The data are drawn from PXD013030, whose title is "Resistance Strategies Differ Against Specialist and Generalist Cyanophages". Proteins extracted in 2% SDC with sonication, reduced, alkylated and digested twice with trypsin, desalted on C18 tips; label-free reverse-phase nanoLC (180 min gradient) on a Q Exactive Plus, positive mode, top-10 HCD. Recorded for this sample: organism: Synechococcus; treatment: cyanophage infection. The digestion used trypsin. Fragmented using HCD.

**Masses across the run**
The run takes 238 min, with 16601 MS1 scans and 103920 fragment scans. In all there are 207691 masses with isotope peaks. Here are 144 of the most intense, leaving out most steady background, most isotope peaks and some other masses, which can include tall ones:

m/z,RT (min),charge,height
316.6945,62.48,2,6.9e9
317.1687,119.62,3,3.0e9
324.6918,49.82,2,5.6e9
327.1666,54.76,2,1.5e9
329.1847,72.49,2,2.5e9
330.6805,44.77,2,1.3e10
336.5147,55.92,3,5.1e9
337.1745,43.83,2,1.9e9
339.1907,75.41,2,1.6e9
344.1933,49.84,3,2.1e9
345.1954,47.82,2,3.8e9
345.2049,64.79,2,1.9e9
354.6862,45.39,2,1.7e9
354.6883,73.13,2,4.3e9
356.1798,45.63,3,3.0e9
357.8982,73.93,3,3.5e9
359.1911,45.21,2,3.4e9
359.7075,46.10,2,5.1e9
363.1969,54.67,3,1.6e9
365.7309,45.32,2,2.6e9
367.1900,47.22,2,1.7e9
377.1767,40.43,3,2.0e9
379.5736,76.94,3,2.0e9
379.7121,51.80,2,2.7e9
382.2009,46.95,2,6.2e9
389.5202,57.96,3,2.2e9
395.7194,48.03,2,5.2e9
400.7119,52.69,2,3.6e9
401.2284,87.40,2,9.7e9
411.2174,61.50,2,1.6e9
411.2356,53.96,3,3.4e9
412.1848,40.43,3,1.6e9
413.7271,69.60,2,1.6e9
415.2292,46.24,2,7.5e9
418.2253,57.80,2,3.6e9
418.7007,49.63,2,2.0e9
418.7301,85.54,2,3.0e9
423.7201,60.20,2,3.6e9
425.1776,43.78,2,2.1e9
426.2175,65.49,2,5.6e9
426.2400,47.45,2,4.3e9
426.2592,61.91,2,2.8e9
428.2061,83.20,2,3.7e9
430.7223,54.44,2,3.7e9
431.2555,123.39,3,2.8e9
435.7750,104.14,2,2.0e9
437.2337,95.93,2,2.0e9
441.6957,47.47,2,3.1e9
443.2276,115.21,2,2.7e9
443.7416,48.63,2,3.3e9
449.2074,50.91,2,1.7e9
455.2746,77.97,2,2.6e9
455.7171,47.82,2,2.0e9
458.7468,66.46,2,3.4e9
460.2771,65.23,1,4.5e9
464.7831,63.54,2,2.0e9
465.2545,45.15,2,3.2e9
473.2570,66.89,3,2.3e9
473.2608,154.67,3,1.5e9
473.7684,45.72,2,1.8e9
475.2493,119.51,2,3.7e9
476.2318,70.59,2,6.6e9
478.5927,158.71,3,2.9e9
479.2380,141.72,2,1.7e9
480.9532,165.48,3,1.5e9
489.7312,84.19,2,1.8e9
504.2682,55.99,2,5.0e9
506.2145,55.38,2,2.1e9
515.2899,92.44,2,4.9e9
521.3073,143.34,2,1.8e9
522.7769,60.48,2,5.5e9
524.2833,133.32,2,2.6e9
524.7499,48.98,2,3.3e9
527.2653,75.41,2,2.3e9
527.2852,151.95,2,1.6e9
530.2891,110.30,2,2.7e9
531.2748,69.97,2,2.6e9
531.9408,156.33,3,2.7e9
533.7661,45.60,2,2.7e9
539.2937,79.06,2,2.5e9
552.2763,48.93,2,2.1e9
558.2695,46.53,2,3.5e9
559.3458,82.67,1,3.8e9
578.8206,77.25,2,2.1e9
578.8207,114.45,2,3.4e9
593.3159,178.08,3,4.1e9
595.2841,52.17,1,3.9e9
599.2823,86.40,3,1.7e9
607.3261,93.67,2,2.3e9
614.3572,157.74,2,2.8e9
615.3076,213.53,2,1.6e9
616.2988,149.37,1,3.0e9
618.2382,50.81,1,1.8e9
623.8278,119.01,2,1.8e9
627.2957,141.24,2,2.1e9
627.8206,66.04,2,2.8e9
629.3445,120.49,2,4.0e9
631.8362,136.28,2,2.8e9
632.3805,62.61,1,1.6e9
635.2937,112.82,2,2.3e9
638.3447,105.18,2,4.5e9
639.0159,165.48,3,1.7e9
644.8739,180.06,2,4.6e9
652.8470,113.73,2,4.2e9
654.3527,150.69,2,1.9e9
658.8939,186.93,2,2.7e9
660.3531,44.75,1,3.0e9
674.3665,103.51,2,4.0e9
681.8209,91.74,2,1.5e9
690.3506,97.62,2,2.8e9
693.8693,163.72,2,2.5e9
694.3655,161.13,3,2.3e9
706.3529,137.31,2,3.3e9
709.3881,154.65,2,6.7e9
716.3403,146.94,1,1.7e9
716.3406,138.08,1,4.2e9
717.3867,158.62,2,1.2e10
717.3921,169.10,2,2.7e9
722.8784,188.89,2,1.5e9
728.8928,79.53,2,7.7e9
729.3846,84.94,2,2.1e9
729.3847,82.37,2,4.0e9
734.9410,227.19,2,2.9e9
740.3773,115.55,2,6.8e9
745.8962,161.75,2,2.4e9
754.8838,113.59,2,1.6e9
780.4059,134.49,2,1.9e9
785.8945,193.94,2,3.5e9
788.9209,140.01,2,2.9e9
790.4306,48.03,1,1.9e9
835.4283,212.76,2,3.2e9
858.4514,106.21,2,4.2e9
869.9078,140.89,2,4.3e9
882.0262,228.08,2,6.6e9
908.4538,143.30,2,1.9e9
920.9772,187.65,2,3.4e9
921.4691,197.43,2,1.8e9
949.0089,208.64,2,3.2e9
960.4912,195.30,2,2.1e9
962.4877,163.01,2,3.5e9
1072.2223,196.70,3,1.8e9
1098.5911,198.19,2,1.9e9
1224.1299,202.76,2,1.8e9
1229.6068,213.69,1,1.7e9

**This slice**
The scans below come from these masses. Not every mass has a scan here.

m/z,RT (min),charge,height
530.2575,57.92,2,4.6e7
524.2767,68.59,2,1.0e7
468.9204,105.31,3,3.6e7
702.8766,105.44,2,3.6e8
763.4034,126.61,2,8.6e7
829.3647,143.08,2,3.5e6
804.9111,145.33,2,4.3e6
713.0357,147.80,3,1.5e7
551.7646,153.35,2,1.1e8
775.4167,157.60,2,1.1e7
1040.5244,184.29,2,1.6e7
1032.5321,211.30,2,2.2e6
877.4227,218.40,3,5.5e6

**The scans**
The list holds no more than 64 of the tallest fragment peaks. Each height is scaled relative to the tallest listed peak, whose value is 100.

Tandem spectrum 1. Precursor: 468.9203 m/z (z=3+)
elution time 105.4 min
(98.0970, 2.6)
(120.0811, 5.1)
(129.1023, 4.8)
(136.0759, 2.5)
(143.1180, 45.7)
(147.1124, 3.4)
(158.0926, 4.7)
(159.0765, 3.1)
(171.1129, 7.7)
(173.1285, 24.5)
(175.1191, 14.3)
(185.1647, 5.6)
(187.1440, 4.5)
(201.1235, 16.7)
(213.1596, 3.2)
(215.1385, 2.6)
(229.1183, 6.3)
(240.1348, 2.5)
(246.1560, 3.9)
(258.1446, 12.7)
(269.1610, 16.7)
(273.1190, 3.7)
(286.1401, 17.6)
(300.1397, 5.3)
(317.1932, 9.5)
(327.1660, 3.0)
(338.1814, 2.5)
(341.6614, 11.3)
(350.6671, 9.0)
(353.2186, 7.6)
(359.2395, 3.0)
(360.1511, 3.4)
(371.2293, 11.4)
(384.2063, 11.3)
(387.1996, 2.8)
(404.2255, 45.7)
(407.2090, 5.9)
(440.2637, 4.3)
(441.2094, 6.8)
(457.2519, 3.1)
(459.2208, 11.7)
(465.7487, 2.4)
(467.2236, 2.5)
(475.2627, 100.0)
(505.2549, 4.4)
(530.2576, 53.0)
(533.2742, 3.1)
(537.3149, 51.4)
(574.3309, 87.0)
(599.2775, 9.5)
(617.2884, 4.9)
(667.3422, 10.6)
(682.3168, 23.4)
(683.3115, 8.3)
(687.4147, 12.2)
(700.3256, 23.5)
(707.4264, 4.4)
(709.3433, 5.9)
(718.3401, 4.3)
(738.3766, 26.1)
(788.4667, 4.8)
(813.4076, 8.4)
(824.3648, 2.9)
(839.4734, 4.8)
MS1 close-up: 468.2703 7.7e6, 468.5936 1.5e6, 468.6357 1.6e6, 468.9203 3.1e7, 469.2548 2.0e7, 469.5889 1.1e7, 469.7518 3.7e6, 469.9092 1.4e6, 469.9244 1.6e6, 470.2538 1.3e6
Explained peaks:
175.12	y1 +R
246.16	y2 +A
317.19	y3 +A
404.23	y4 +S
475.26	y5 +A
574.33	y6 +V
687.41	y7 +I
788.47	y8 +T
171.11	b1 +[Carbamidomethyl]-I
258.14	b2 +S
459.22	b4 +SN
530.26	b5 +A
617.29	b6 +S
718.34	b7 +T
158.09	y1-NH3
387.20	y4-NH3
457.25	y5-H2O
240.13	b2-H2O
327.17	b3-H2O
441.21	b4-H2O
599.28	b6-H2O
700.33	b7-H2O
813.41	b8-H2O
143.12	a1
159.08	int AS
185.16	int IV-CO
187.14	int TI-CO
213.16	int IV
215.14	int TI
273.12	int SNA
360.15	int SSNA
371.23	int IVAS
Proposed sequence: [Carbamidomethyl]-ISSNASTIVASAAR (0.90)

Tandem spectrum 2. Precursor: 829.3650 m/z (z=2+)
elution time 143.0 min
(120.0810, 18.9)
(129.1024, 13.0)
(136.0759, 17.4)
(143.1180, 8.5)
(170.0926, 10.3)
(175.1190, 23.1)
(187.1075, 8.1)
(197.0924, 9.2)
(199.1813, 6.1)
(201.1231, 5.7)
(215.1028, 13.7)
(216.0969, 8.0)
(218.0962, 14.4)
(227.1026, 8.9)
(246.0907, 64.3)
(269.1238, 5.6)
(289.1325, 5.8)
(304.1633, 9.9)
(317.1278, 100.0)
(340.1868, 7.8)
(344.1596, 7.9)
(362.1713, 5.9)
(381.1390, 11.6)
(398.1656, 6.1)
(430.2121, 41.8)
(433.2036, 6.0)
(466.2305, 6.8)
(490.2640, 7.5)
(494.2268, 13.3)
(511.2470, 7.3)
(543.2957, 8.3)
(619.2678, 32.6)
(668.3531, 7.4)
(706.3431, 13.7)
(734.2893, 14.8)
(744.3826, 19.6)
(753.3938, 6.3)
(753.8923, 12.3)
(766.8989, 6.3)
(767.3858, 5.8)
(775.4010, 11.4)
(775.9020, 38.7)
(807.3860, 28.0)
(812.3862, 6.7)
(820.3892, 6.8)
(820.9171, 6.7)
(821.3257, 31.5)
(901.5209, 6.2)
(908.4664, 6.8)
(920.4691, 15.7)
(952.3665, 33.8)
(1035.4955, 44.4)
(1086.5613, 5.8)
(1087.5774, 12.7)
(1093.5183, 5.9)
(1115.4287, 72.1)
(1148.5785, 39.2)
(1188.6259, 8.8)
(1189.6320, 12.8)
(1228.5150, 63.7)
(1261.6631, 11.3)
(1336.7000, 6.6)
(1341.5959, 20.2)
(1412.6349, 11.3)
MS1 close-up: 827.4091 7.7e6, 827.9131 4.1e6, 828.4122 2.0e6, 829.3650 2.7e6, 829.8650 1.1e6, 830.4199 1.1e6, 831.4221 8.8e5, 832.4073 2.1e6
Explained peaks:
175.12	y1 +R
304.16	y2 +E
433.20	y3 +E
619.27	y5 +GE
734.29	y6 +N[Deamidated]
821.33	y7 +S
952.37	y8 +M
1115.43	y9 +Y
1228.52	y10 +I
1341.60	y11 +I
1412.63	y12 +A
246.09	b2 +NM
317.13	b3 +A
430.21	b4 +I
543.30	b5 +I
218.10	a2
289.13	a3
136.08	immonium Y
Proposed sequence: NMAIIYMSN[Deamidated]GEEER (0.99)

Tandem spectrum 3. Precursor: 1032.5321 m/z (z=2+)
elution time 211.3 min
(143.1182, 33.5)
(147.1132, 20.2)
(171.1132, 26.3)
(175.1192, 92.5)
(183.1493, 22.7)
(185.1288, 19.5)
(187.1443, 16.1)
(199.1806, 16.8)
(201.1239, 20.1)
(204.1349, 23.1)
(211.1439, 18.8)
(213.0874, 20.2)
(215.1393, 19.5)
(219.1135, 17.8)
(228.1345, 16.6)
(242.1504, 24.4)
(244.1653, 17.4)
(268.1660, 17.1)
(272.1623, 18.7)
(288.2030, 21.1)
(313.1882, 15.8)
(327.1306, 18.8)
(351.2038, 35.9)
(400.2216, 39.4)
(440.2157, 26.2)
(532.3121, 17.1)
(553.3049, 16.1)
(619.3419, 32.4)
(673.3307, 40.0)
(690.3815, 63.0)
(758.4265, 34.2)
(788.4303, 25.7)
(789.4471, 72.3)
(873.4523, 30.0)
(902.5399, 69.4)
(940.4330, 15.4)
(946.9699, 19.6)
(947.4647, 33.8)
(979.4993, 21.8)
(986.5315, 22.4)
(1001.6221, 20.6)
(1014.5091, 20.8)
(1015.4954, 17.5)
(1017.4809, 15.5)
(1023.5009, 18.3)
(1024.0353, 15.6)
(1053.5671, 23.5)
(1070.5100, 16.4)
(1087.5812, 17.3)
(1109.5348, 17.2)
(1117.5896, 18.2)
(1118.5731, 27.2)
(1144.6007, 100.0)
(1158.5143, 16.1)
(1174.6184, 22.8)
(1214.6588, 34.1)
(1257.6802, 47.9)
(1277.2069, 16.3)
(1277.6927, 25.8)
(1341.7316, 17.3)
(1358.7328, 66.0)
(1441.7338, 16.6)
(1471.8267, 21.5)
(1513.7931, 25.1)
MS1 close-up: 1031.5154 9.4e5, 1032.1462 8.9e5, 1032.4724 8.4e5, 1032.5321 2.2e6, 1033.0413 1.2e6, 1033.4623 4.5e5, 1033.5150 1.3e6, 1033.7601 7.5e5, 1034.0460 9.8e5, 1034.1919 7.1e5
Explained peaks:
175.12	y1 +R
288.20	y2 +I
758.43	y7
873.45	y8 +D
986.53	y9 +L
1087.58	y10 +T
1144.60	y11 +G
1257.68	y12 +I
1358.73	y13 +T
1471.83	y14 +L
219.11	b2 +FA
400.22	y3-NH3
242.15	int GAL
272.16	int TIG
Proposed sequence: FAMN[Deamidated]GALTIGTLDGANVEIR (0.65); FAMNGALTIGTLDGANVEIR at M+1 (0.25)

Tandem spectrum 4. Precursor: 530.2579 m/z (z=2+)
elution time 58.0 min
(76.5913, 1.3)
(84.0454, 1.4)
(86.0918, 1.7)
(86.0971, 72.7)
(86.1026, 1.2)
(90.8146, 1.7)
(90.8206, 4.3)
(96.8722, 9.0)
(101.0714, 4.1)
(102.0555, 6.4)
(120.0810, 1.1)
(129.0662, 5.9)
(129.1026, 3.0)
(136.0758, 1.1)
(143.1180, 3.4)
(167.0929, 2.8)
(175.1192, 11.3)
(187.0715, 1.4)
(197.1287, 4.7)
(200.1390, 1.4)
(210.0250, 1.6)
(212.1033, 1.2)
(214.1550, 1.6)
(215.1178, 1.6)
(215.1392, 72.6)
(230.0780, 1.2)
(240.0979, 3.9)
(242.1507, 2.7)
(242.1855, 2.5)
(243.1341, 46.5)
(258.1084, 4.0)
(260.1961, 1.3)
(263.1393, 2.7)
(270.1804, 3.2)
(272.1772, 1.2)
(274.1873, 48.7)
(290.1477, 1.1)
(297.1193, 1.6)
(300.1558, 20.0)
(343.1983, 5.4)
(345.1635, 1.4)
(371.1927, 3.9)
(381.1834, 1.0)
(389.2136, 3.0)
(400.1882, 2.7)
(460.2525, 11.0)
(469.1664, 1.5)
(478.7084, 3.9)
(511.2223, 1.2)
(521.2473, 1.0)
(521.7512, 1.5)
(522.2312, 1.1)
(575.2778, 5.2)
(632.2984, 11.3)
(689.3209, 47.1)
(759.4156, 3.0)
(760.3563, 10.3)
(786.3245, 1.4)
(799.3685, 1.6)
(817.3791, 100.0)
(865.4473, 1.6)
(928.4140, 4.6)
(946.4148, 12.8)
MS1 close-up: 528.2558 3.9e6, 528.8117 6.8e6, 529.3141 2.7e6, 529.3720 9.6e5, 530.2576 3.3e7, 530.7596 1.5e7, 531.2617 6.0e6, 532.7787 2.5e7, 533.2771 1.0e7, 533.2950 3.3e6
Explained peaks:
175.12	y1 +R
274.19	y2 +V
389.21	y3 +D
460.25	y4 +A
575.28	y5 +D
632.30	y6 +G
689.32	y7 +G
345.16	y7^2+
760.36	y8 +A
817.38	y9 +G
946.41	y10 +E
243.13	b2 +LE
300.16	b3 +G
371.19	b4 +A
786.32	b9
799.37	y9-H2O
400.19	y9-H2O^2+
928.41	y10-H2O
215.14	a2
343.20	a4
521.25	p-H2O^2+
101.07	int GA-CO
129.07	int GA
187.07	int EG
230.08	int GGD
240.10	int EGA-H2O
258.11	int EGA
84.05	immonium E-H2O
86.10	immonium L/I
102.06	immonium E
Proposed sequence: LEGAGGDADVR (0.99)

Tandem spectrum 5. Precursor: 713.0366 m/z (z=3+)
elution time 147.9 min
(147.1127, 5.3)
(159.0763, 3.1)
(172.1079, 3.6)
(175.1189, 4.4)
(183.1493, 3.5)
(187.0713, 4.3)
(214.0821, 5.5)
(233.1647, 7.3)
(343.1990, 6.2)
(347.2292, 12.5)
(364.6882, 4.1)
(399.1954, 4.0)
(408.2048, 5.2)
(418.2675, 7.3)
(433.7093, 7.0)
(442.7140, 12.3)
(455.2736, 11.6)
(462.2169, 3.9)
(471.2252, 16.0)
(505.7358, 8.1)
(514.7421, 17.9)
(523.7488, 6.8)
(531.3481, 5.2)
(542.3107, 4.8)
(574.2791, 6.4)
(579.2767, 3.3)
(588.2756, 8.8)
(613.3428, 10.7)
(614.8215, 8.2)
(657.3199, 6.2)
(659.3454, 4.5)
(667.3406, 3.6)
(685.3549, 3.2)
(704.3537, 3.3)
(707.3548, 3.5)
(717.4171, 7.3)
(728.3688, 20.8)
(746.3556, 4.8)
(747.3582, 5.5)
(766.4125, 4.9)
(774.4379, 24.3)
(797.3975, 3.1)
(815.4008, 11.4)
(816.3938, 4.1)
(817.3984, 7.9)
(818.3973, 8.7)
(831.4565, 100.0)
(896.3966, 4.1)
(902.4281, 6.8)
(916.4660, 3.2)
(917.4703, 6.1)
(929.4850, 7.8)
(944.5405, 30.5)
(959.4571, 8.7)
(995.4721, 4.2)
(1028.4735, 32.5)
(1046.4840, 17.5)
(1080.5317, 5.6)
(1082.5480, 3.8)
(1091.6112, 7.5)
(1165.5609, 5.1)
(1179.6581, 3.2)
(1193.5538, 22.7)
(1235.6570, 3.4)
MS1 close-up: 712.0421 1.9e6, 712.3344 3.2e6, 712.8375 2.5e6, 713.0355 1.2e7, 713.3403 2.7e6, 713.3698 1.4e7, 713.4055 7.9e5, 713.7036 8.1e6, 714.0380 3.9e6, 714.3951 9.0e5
Explained peaks: none
Proposed sequence: not identified

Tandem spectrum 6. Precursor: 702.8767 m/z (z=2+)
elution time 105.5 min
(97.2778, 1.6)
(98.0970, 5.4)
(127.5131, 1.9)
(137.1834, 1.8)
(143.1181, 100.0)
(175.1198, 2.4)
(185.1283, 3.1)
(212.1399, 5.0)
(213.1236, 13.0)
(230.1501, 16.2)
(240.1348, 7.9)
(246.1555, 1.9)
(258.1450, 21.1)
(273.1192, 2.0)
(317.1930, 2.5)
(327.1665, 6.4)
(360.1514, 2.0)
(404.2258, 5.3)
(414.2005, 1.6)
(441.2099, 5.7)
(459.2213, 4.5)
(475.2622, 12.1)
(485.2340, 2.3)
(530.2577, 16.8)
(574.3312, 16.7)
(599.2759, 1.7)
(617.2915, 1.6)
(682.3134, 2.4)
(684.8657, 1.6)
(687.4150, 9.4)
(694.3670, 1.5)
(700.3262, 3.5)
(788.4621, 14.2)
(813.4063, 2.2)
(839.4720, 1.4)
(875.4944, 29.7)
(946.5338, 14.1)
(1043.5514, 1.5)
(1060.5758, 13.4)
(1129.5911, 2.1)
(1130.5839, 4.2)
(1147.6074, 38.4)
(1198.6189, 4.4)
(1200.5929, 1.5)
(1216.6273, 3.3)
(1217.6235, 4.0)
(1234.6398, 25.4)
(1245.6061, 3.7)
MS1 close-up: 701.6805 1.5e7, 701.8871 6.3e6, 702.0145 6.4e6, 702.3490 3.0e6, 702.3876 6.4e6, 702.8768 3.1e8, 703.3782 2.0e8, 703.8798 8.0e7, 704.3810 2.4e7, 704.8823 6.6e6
Same neutral mass as scan 1, at another charge and at about the same time. Recurring here: scan 1's y1, y2, y3, y4, y5, y6, y7 and y8.
Explained peaks:
175.12	y1 +R
246.16	y2 +A
317.19	y3 +A
404.23	y4 +S
475.26	y5 +A
574.33	y6 +V
687.42	y7 +I
788.46	y8 +T
875.49	y9 +S
946.53	y10 +A
1060.58	y11 +N
1147.61	y12 +S
1234.64	y13 +S
258.15	b2 +[Carbamidomethyl]-IS
459.22	b4 +SN
530.26	b5 +A
617.29	b6 +S
1043.55	y11-NH3
1129.59	y12-H2O
1130.58	y12-NH3
1216.63	y13-H2O
1217.62	y13-NH3
240.13	b2-H2O
327.17	b3-H2O
441.21	b4-H2O
599.28	b6-H2O
700.33	b7-H2O
813.41	b8-H2O
143.12	a1
230.15	a2
694.37	p-NH3^2+
273.12	int SNA
360.15	int SSNA
Proposed sequence: [Carbamidomethyl]-ISSNASTIVASAAR (0.75)

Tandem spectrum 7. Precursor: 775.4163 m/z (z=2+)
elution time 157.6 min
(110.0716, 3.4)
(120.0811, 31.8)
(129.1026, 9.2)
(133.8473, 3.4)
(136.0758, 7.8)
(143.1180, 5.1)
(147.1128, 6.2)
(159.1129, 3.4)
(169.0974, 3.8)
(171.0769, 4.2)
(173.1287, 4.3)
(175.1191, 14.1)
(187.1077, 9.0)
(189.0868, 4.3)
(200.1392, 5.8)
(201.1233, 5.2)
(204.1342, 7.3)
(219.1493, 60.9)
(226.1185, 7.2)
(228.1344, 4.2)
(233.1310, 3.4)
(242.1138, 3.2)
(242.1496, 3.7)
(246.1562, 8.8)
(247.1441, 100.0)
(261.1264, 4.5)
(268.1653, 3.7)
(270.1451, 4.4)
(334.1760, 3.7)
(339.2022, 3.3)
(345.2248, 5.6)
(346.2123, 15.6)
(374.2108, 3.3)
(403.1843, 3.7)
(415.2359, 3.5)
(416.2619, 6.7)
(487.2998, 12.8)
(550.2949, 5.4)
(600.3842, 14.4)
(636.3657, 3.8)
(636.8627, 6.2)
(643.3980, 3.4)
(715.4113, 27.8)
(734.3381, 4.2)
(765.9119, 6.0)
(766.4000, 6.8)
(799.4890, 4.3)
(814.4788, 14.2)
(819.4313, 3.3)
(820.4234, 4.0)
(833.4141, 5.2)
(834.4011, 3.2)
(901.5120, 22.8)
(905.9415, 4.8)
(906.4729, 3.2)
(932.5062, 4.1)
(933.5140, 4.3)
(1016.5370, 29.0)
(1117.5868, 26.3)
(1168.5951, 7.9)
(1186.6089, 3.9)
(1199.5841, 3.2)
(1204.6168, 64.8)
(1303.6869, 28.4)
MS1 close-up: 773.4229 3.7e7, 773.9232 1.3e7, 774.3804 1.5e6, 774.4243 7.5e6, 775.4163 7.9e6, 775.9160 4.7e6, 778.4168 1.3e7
Explained peaks:
175.12	y1 +R
246.16	y2 +A
345.22	y3 +V
416.26	y4 +A
487.30	y5 +A
600.38	y6 +I
715.41	y7 +D
814.48	y8 +V
901.51	y9 +S
1016.54	y10 +D
1117.59	y11 +T
1204.62	y12 +S
1303.69	y13 +V
247.14	b2 +VF
346.21	b3 +V
550.29	y11-H2O^2+
1186.61	y12-H2O
415.24	b4-H2O
219.15	a2
159.11	int VS-CO
169.10	int VS-H2O
171.08	int ST-H2O
187.11	int VS
189.09	int ST
242.15	int AAV
334.18	int FVS
403.18	int VSTD
120.08	immonium F
Proposed sequence: VFVSTDSVDIAAVAR (0.99)

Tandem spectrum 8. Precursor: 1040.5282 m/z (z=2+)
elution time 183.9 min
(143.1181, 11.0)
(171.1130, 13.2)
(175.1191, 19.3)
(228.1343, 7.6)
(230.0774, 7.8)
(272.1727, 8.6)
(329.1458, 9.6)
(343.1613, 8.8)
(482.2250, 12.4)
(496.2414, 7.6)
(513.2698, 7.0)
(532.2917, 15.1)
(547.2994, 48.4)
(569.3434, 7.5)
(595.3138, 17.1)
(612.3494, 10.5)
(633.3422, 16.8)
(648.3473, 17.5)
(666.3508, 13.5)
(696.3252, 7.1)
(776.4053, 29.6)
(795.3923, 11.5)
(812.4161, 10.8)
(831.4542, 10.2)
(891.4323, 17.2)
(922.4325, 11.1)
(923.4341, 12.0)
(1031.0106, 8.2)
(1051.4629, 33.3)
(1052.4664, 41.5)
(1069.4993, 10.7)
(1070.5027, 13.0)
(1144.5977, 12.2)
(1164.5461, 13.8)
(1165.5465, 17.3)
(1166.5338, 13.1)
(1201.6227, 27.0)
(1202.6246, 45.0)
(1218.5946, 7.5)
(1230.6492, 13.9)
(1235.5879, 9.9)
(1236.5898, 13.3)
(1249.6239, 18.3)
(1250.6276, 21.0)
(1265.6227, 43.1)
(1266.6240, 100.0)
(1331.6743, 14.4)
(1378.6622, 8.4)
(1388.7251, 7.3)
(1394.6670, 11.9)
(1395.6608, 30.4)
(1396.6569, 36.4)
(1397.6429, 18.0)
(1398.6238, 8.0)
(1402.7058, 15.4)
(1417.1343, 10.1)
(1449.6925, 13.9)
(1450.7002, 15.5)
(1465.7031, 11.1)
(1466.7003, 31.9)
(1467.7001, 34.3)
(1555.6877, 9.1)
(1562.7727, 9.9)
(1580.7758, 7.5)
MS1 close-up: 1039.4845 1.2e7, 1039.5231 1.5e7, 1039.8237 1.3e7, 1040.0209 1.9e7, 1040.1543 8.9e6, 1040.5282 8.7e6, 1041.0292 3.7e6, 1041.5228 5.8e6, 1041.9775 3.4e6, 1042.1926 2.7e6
Explained peaks: none
Proposed sequence: unassigned

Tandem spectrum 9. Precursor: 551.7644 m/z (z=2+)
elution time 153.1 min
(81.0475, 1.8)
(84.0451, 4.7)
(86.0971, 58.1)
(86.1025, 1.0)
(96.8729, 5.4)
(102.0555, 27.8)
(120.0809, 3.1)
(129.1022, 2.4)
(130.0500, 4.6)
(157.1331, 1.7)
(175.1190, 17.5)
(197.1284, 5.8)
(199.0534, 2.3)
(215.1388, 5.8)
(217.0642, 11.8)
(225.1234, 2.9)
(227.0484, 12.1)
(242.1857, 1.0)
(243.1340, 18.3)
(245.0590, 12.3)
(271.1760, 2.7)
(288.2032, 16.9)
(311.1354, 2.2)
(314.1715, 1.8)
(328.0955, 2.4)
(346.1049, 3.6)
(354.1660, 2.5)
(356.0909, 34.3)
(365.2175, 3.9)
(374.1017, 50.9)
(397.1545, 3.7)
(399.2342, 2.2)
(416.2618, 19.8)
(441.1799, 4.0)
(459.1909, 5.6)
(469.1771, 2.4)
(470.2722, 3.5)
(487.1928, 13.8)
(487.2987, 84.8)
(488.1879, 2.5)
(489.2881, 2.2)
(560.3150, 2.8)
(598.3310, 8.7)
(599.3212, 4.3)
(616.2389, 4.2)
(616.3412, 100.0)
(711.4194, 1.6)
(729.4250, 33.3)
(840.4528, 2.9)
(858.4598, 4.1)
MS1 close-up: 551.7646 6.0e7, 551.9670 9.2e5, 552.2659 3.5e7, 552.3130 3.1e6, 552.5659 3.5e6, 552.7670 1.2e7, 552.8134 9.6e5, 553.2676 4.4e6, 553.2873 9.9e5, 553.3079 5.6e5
Explained peaks:
175.12	y1 +R
288.20	y2 +L
416.26	y3 +Q
487.30	y4 +A
616.34	y5 +E
729.43	y6 +L
365.22	y6^2+
858.46	y7 +E
245.06	b2 +C[Pyro-carbamidomethyl]T
374.10	b3 +E
271.18	y2-NH3
399.23	y3-NH3
470.27	y4-NH3
598.33	y5-H2O
711.42	y6-H2O
840.45	y7-H2O
227.05	b2-H2O
356.09	b3-H2O
469.18	b4-H2O
217.06	a2
346.10	a3
215.14	int EL-CO
225.12	int EL-H2O
243.13	int EL
314.17	int LEA
84.05	immonium E-H2O
86.10	immonium L/I
102.06	immonium E
Proposed sequence: C[Pyro-carbamidomethyl]TELEAQLR (0.75)

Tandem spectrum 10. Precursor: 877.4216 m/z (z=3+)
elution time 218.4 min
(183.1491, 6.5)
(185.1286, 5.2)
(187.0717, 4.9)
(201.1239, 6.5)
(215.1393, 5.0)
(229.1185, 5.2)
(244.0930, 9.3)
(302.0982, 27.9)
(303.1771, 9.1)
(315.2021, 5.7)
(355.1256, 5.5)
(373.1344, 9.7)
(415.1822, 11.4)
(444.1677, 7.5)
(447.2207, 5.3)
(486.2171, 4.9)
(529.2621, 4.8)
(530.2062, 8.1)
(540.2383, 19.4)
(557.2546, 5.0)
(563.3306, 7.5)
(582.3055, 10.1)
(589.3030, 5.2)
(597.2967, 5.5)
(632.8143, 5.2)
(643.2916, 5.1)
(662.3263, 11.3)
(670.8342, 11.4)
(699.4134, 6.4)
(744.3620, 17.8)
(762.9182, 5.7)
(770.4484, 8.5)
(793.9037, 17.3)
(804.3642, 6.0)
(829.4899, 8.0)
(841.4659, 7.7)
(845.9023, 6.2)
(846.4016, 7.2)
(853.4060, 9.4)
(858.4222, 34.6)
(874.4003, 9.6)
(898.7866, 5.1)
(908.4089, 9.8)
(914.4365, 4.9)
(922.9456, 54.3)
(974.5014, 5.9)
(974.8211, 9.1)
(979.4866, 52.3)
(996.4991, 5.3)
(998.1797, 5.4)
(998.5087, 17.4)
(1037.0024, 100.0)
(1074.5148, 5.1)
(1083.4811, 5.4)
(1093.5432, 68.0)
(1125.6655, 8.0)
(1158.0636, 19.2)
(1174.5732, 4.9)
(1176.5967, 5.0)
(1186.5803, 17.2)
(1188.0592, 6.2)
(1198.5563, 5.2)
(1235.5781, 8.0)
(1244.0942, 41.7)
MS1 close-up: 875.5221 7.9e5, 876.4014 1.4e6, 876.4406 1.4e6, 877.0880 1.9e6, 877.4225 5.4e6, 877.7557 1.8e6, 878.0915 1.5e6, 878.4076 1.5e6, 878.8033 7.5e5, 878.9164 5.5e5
Explained peaks:
540.24	y4
908.41	y8
589.30	y10^2+ +LR
670.83	y11^2+ +Y
744.36	y12^2+ +F
793.90	y13^2+ +V
858.42	y14^2+ +E
922.95	y15^2+ +E
979.49	y16^2+ +L
1037.00	y17^2+ +D
1093.54	y18^2+ +L
1158.06	y19^2+ +E
1186.58	y20^2+ +G
1244.09	y21^2+ +N[Deamidated]
853.41	y22^3+ +A
444.17	b5
557.25	b6 +L
662.33	y11-NH3^2+
914.44	y15-NH3^2+
1235.58	y21-NH3^2+
529.26	a6
187.07	int AN[Deamidated]
201.12	int LD-CO
229.12	int LD
244.09	int AN[Deamidated]G
302.10	int N[Deamidated]GE
373.13	int AN[Deamidated]GE
415.18	int N[Deamidated]GEL
Proposed sequence: AAN[Deamidated]GELDLEEVFYLRPVGDYSDR at M+1 (0.90)

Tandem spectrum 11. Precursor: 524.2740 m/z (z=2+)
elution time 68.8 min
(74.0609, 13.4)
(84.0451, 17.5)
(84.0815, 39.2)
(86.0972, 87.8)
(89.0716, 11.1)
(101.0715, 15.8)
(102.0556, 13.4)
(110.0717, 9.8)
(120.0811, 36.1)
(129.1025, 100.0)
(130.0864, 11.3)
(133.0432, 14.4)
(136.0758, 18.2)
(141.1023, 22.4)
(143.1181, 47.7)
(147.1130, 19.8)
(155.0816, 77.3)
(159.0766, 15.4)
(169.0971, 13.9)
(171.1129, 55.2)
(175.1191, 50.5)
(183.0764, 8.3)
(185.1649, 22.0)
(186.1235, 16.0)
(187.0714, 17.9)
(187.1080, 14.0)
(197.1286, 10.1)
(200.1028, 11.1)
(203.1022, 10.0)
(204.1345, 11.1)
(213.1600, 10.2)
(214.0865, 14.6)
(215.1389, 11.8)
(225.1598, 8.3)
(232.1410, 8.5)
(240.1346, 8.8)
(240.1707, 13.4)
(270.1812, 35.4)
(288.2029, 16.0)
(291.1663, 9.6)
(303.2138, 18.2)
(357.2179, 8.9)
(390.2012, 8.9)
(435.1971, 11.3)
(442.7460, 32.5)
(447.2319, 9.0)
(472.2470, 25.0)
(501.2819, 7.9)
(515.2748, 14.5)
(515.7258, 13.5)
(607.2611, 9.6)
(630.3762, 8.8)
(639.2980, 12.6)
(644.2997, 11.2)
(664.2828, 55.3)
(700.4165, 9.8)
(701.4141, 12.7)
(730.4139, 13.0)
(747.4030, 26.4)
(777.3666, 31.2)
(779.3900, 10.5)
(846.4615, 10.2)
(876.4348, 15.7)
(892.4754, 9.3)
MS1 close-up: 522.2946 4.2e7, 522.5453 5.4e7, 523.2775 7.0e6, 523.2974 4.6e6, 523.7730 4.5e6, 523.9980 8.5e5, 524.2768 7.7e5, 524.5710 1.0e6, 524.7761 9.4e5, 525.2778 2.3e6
Explained peaks:
175.12	y1 +R
447.23	y5
607.26	y6 +C[Carbamidomethyl]
664.28	y7 +G
777.37	y8 +L
876.43	y9 +V
171.11	b2 +AV
270.18	b3 +V
143.12	a2
86.10	immonium L/I
133.04	immonium C(cam)
Proposed sequence: AVVLGC[Carbamidomethyl]GGSAR at M+1 (0.99)

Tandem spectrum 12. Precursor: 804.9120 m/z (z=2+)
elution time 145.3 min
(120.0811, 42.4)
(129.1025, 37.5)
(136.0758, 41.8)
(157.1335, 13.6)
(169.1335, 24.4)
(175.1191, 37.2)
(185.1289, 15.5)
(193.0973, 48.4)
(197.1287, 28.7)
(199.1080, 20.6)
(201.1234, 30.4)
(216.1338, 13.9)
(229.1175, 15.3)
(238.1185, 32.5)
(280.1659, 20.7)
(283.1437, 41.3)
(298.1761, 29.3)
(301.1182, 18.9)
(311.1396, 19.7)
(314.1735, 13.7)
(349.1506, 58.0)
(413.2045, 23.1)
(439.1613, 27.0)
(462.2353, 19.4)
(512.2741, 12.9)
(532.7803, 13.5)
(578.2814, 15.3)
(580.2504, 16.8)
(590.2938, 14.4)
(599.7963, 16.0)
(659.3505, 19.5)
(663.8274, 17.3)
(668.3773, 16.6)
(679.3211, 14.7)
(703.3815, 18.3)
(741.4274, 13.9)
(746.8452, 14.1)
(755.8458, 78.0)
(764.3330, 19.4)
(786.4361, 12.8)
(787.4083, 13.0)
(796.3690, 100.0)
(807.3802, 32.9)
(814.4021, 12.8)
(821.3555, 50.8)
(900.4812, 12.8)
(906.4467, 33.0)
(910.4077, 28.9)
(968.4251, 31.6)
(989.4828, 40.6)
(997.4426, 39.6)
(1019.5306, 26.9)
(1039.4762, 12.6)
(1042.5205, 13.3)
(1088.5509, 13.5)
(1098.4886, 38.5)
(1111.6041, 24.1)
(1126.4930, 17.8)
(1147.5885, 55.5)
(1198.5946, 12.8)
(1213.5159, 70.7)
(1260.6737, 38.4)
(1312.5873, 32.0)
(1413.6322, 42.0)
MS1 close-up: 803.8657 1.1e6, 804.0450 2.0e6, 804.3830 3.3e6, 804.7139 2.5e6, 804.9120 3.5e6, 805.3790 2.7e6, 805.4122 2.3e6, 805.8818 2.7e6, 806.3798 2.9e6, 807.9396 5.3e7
Explained peaks:
175.12	y1 +R
580.25	y5
679.32	y6 +V
807.38	y7 +Q
906.45	y8 +V
1019.53	y9 +L
1147.59	y10 +Q
1260.67	y11 +L
349.15	b2 +[Carbamidomethyl]-YQ
462.24	b3 +L
590.29	b4 +Q
703.38	b5 +L
193.10	a1
136.08	immonium Y
Proposed sequence: [Carbamidomethyl]-YQLQLVQVSC[Carbamidomethyl]GTR (0.75)

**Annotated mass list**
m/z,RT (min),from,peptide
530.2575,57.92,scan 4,LEGAGGDADVR
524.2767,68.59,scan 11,AVVLGC[Carbamidomethyl]GGSAR at M+1
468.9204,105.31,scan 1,[Carbamidomethyl]-ISSNASTIVASAAR
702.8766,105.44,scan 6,[Carbamidomethyl]-ISSNASTIVASAAR (uncertain)
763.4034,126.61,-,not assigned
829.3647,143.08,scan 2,NMAIIYMSN[Deamidated]GEEER
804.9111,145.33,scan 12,[Carbamidomethyl]-YQLQLVQVSC[Carbamidomethyl]GTR (uncertain)
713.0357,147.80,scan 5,not assigned
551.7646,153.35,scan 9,C[Pyro-carbamidomethyl]TELEAQLR (uncertain)
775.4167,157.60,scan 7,VFVSTDSVDIAAVAR
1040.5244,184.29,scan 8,not assigned
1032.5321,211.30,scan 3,FAMN[Deamidated]GALTIGTLDGANVEIR (uncertain)
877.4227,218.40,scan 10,AAN[Deamidated]GELDLEEVFYLRPVGDYSDR at M+1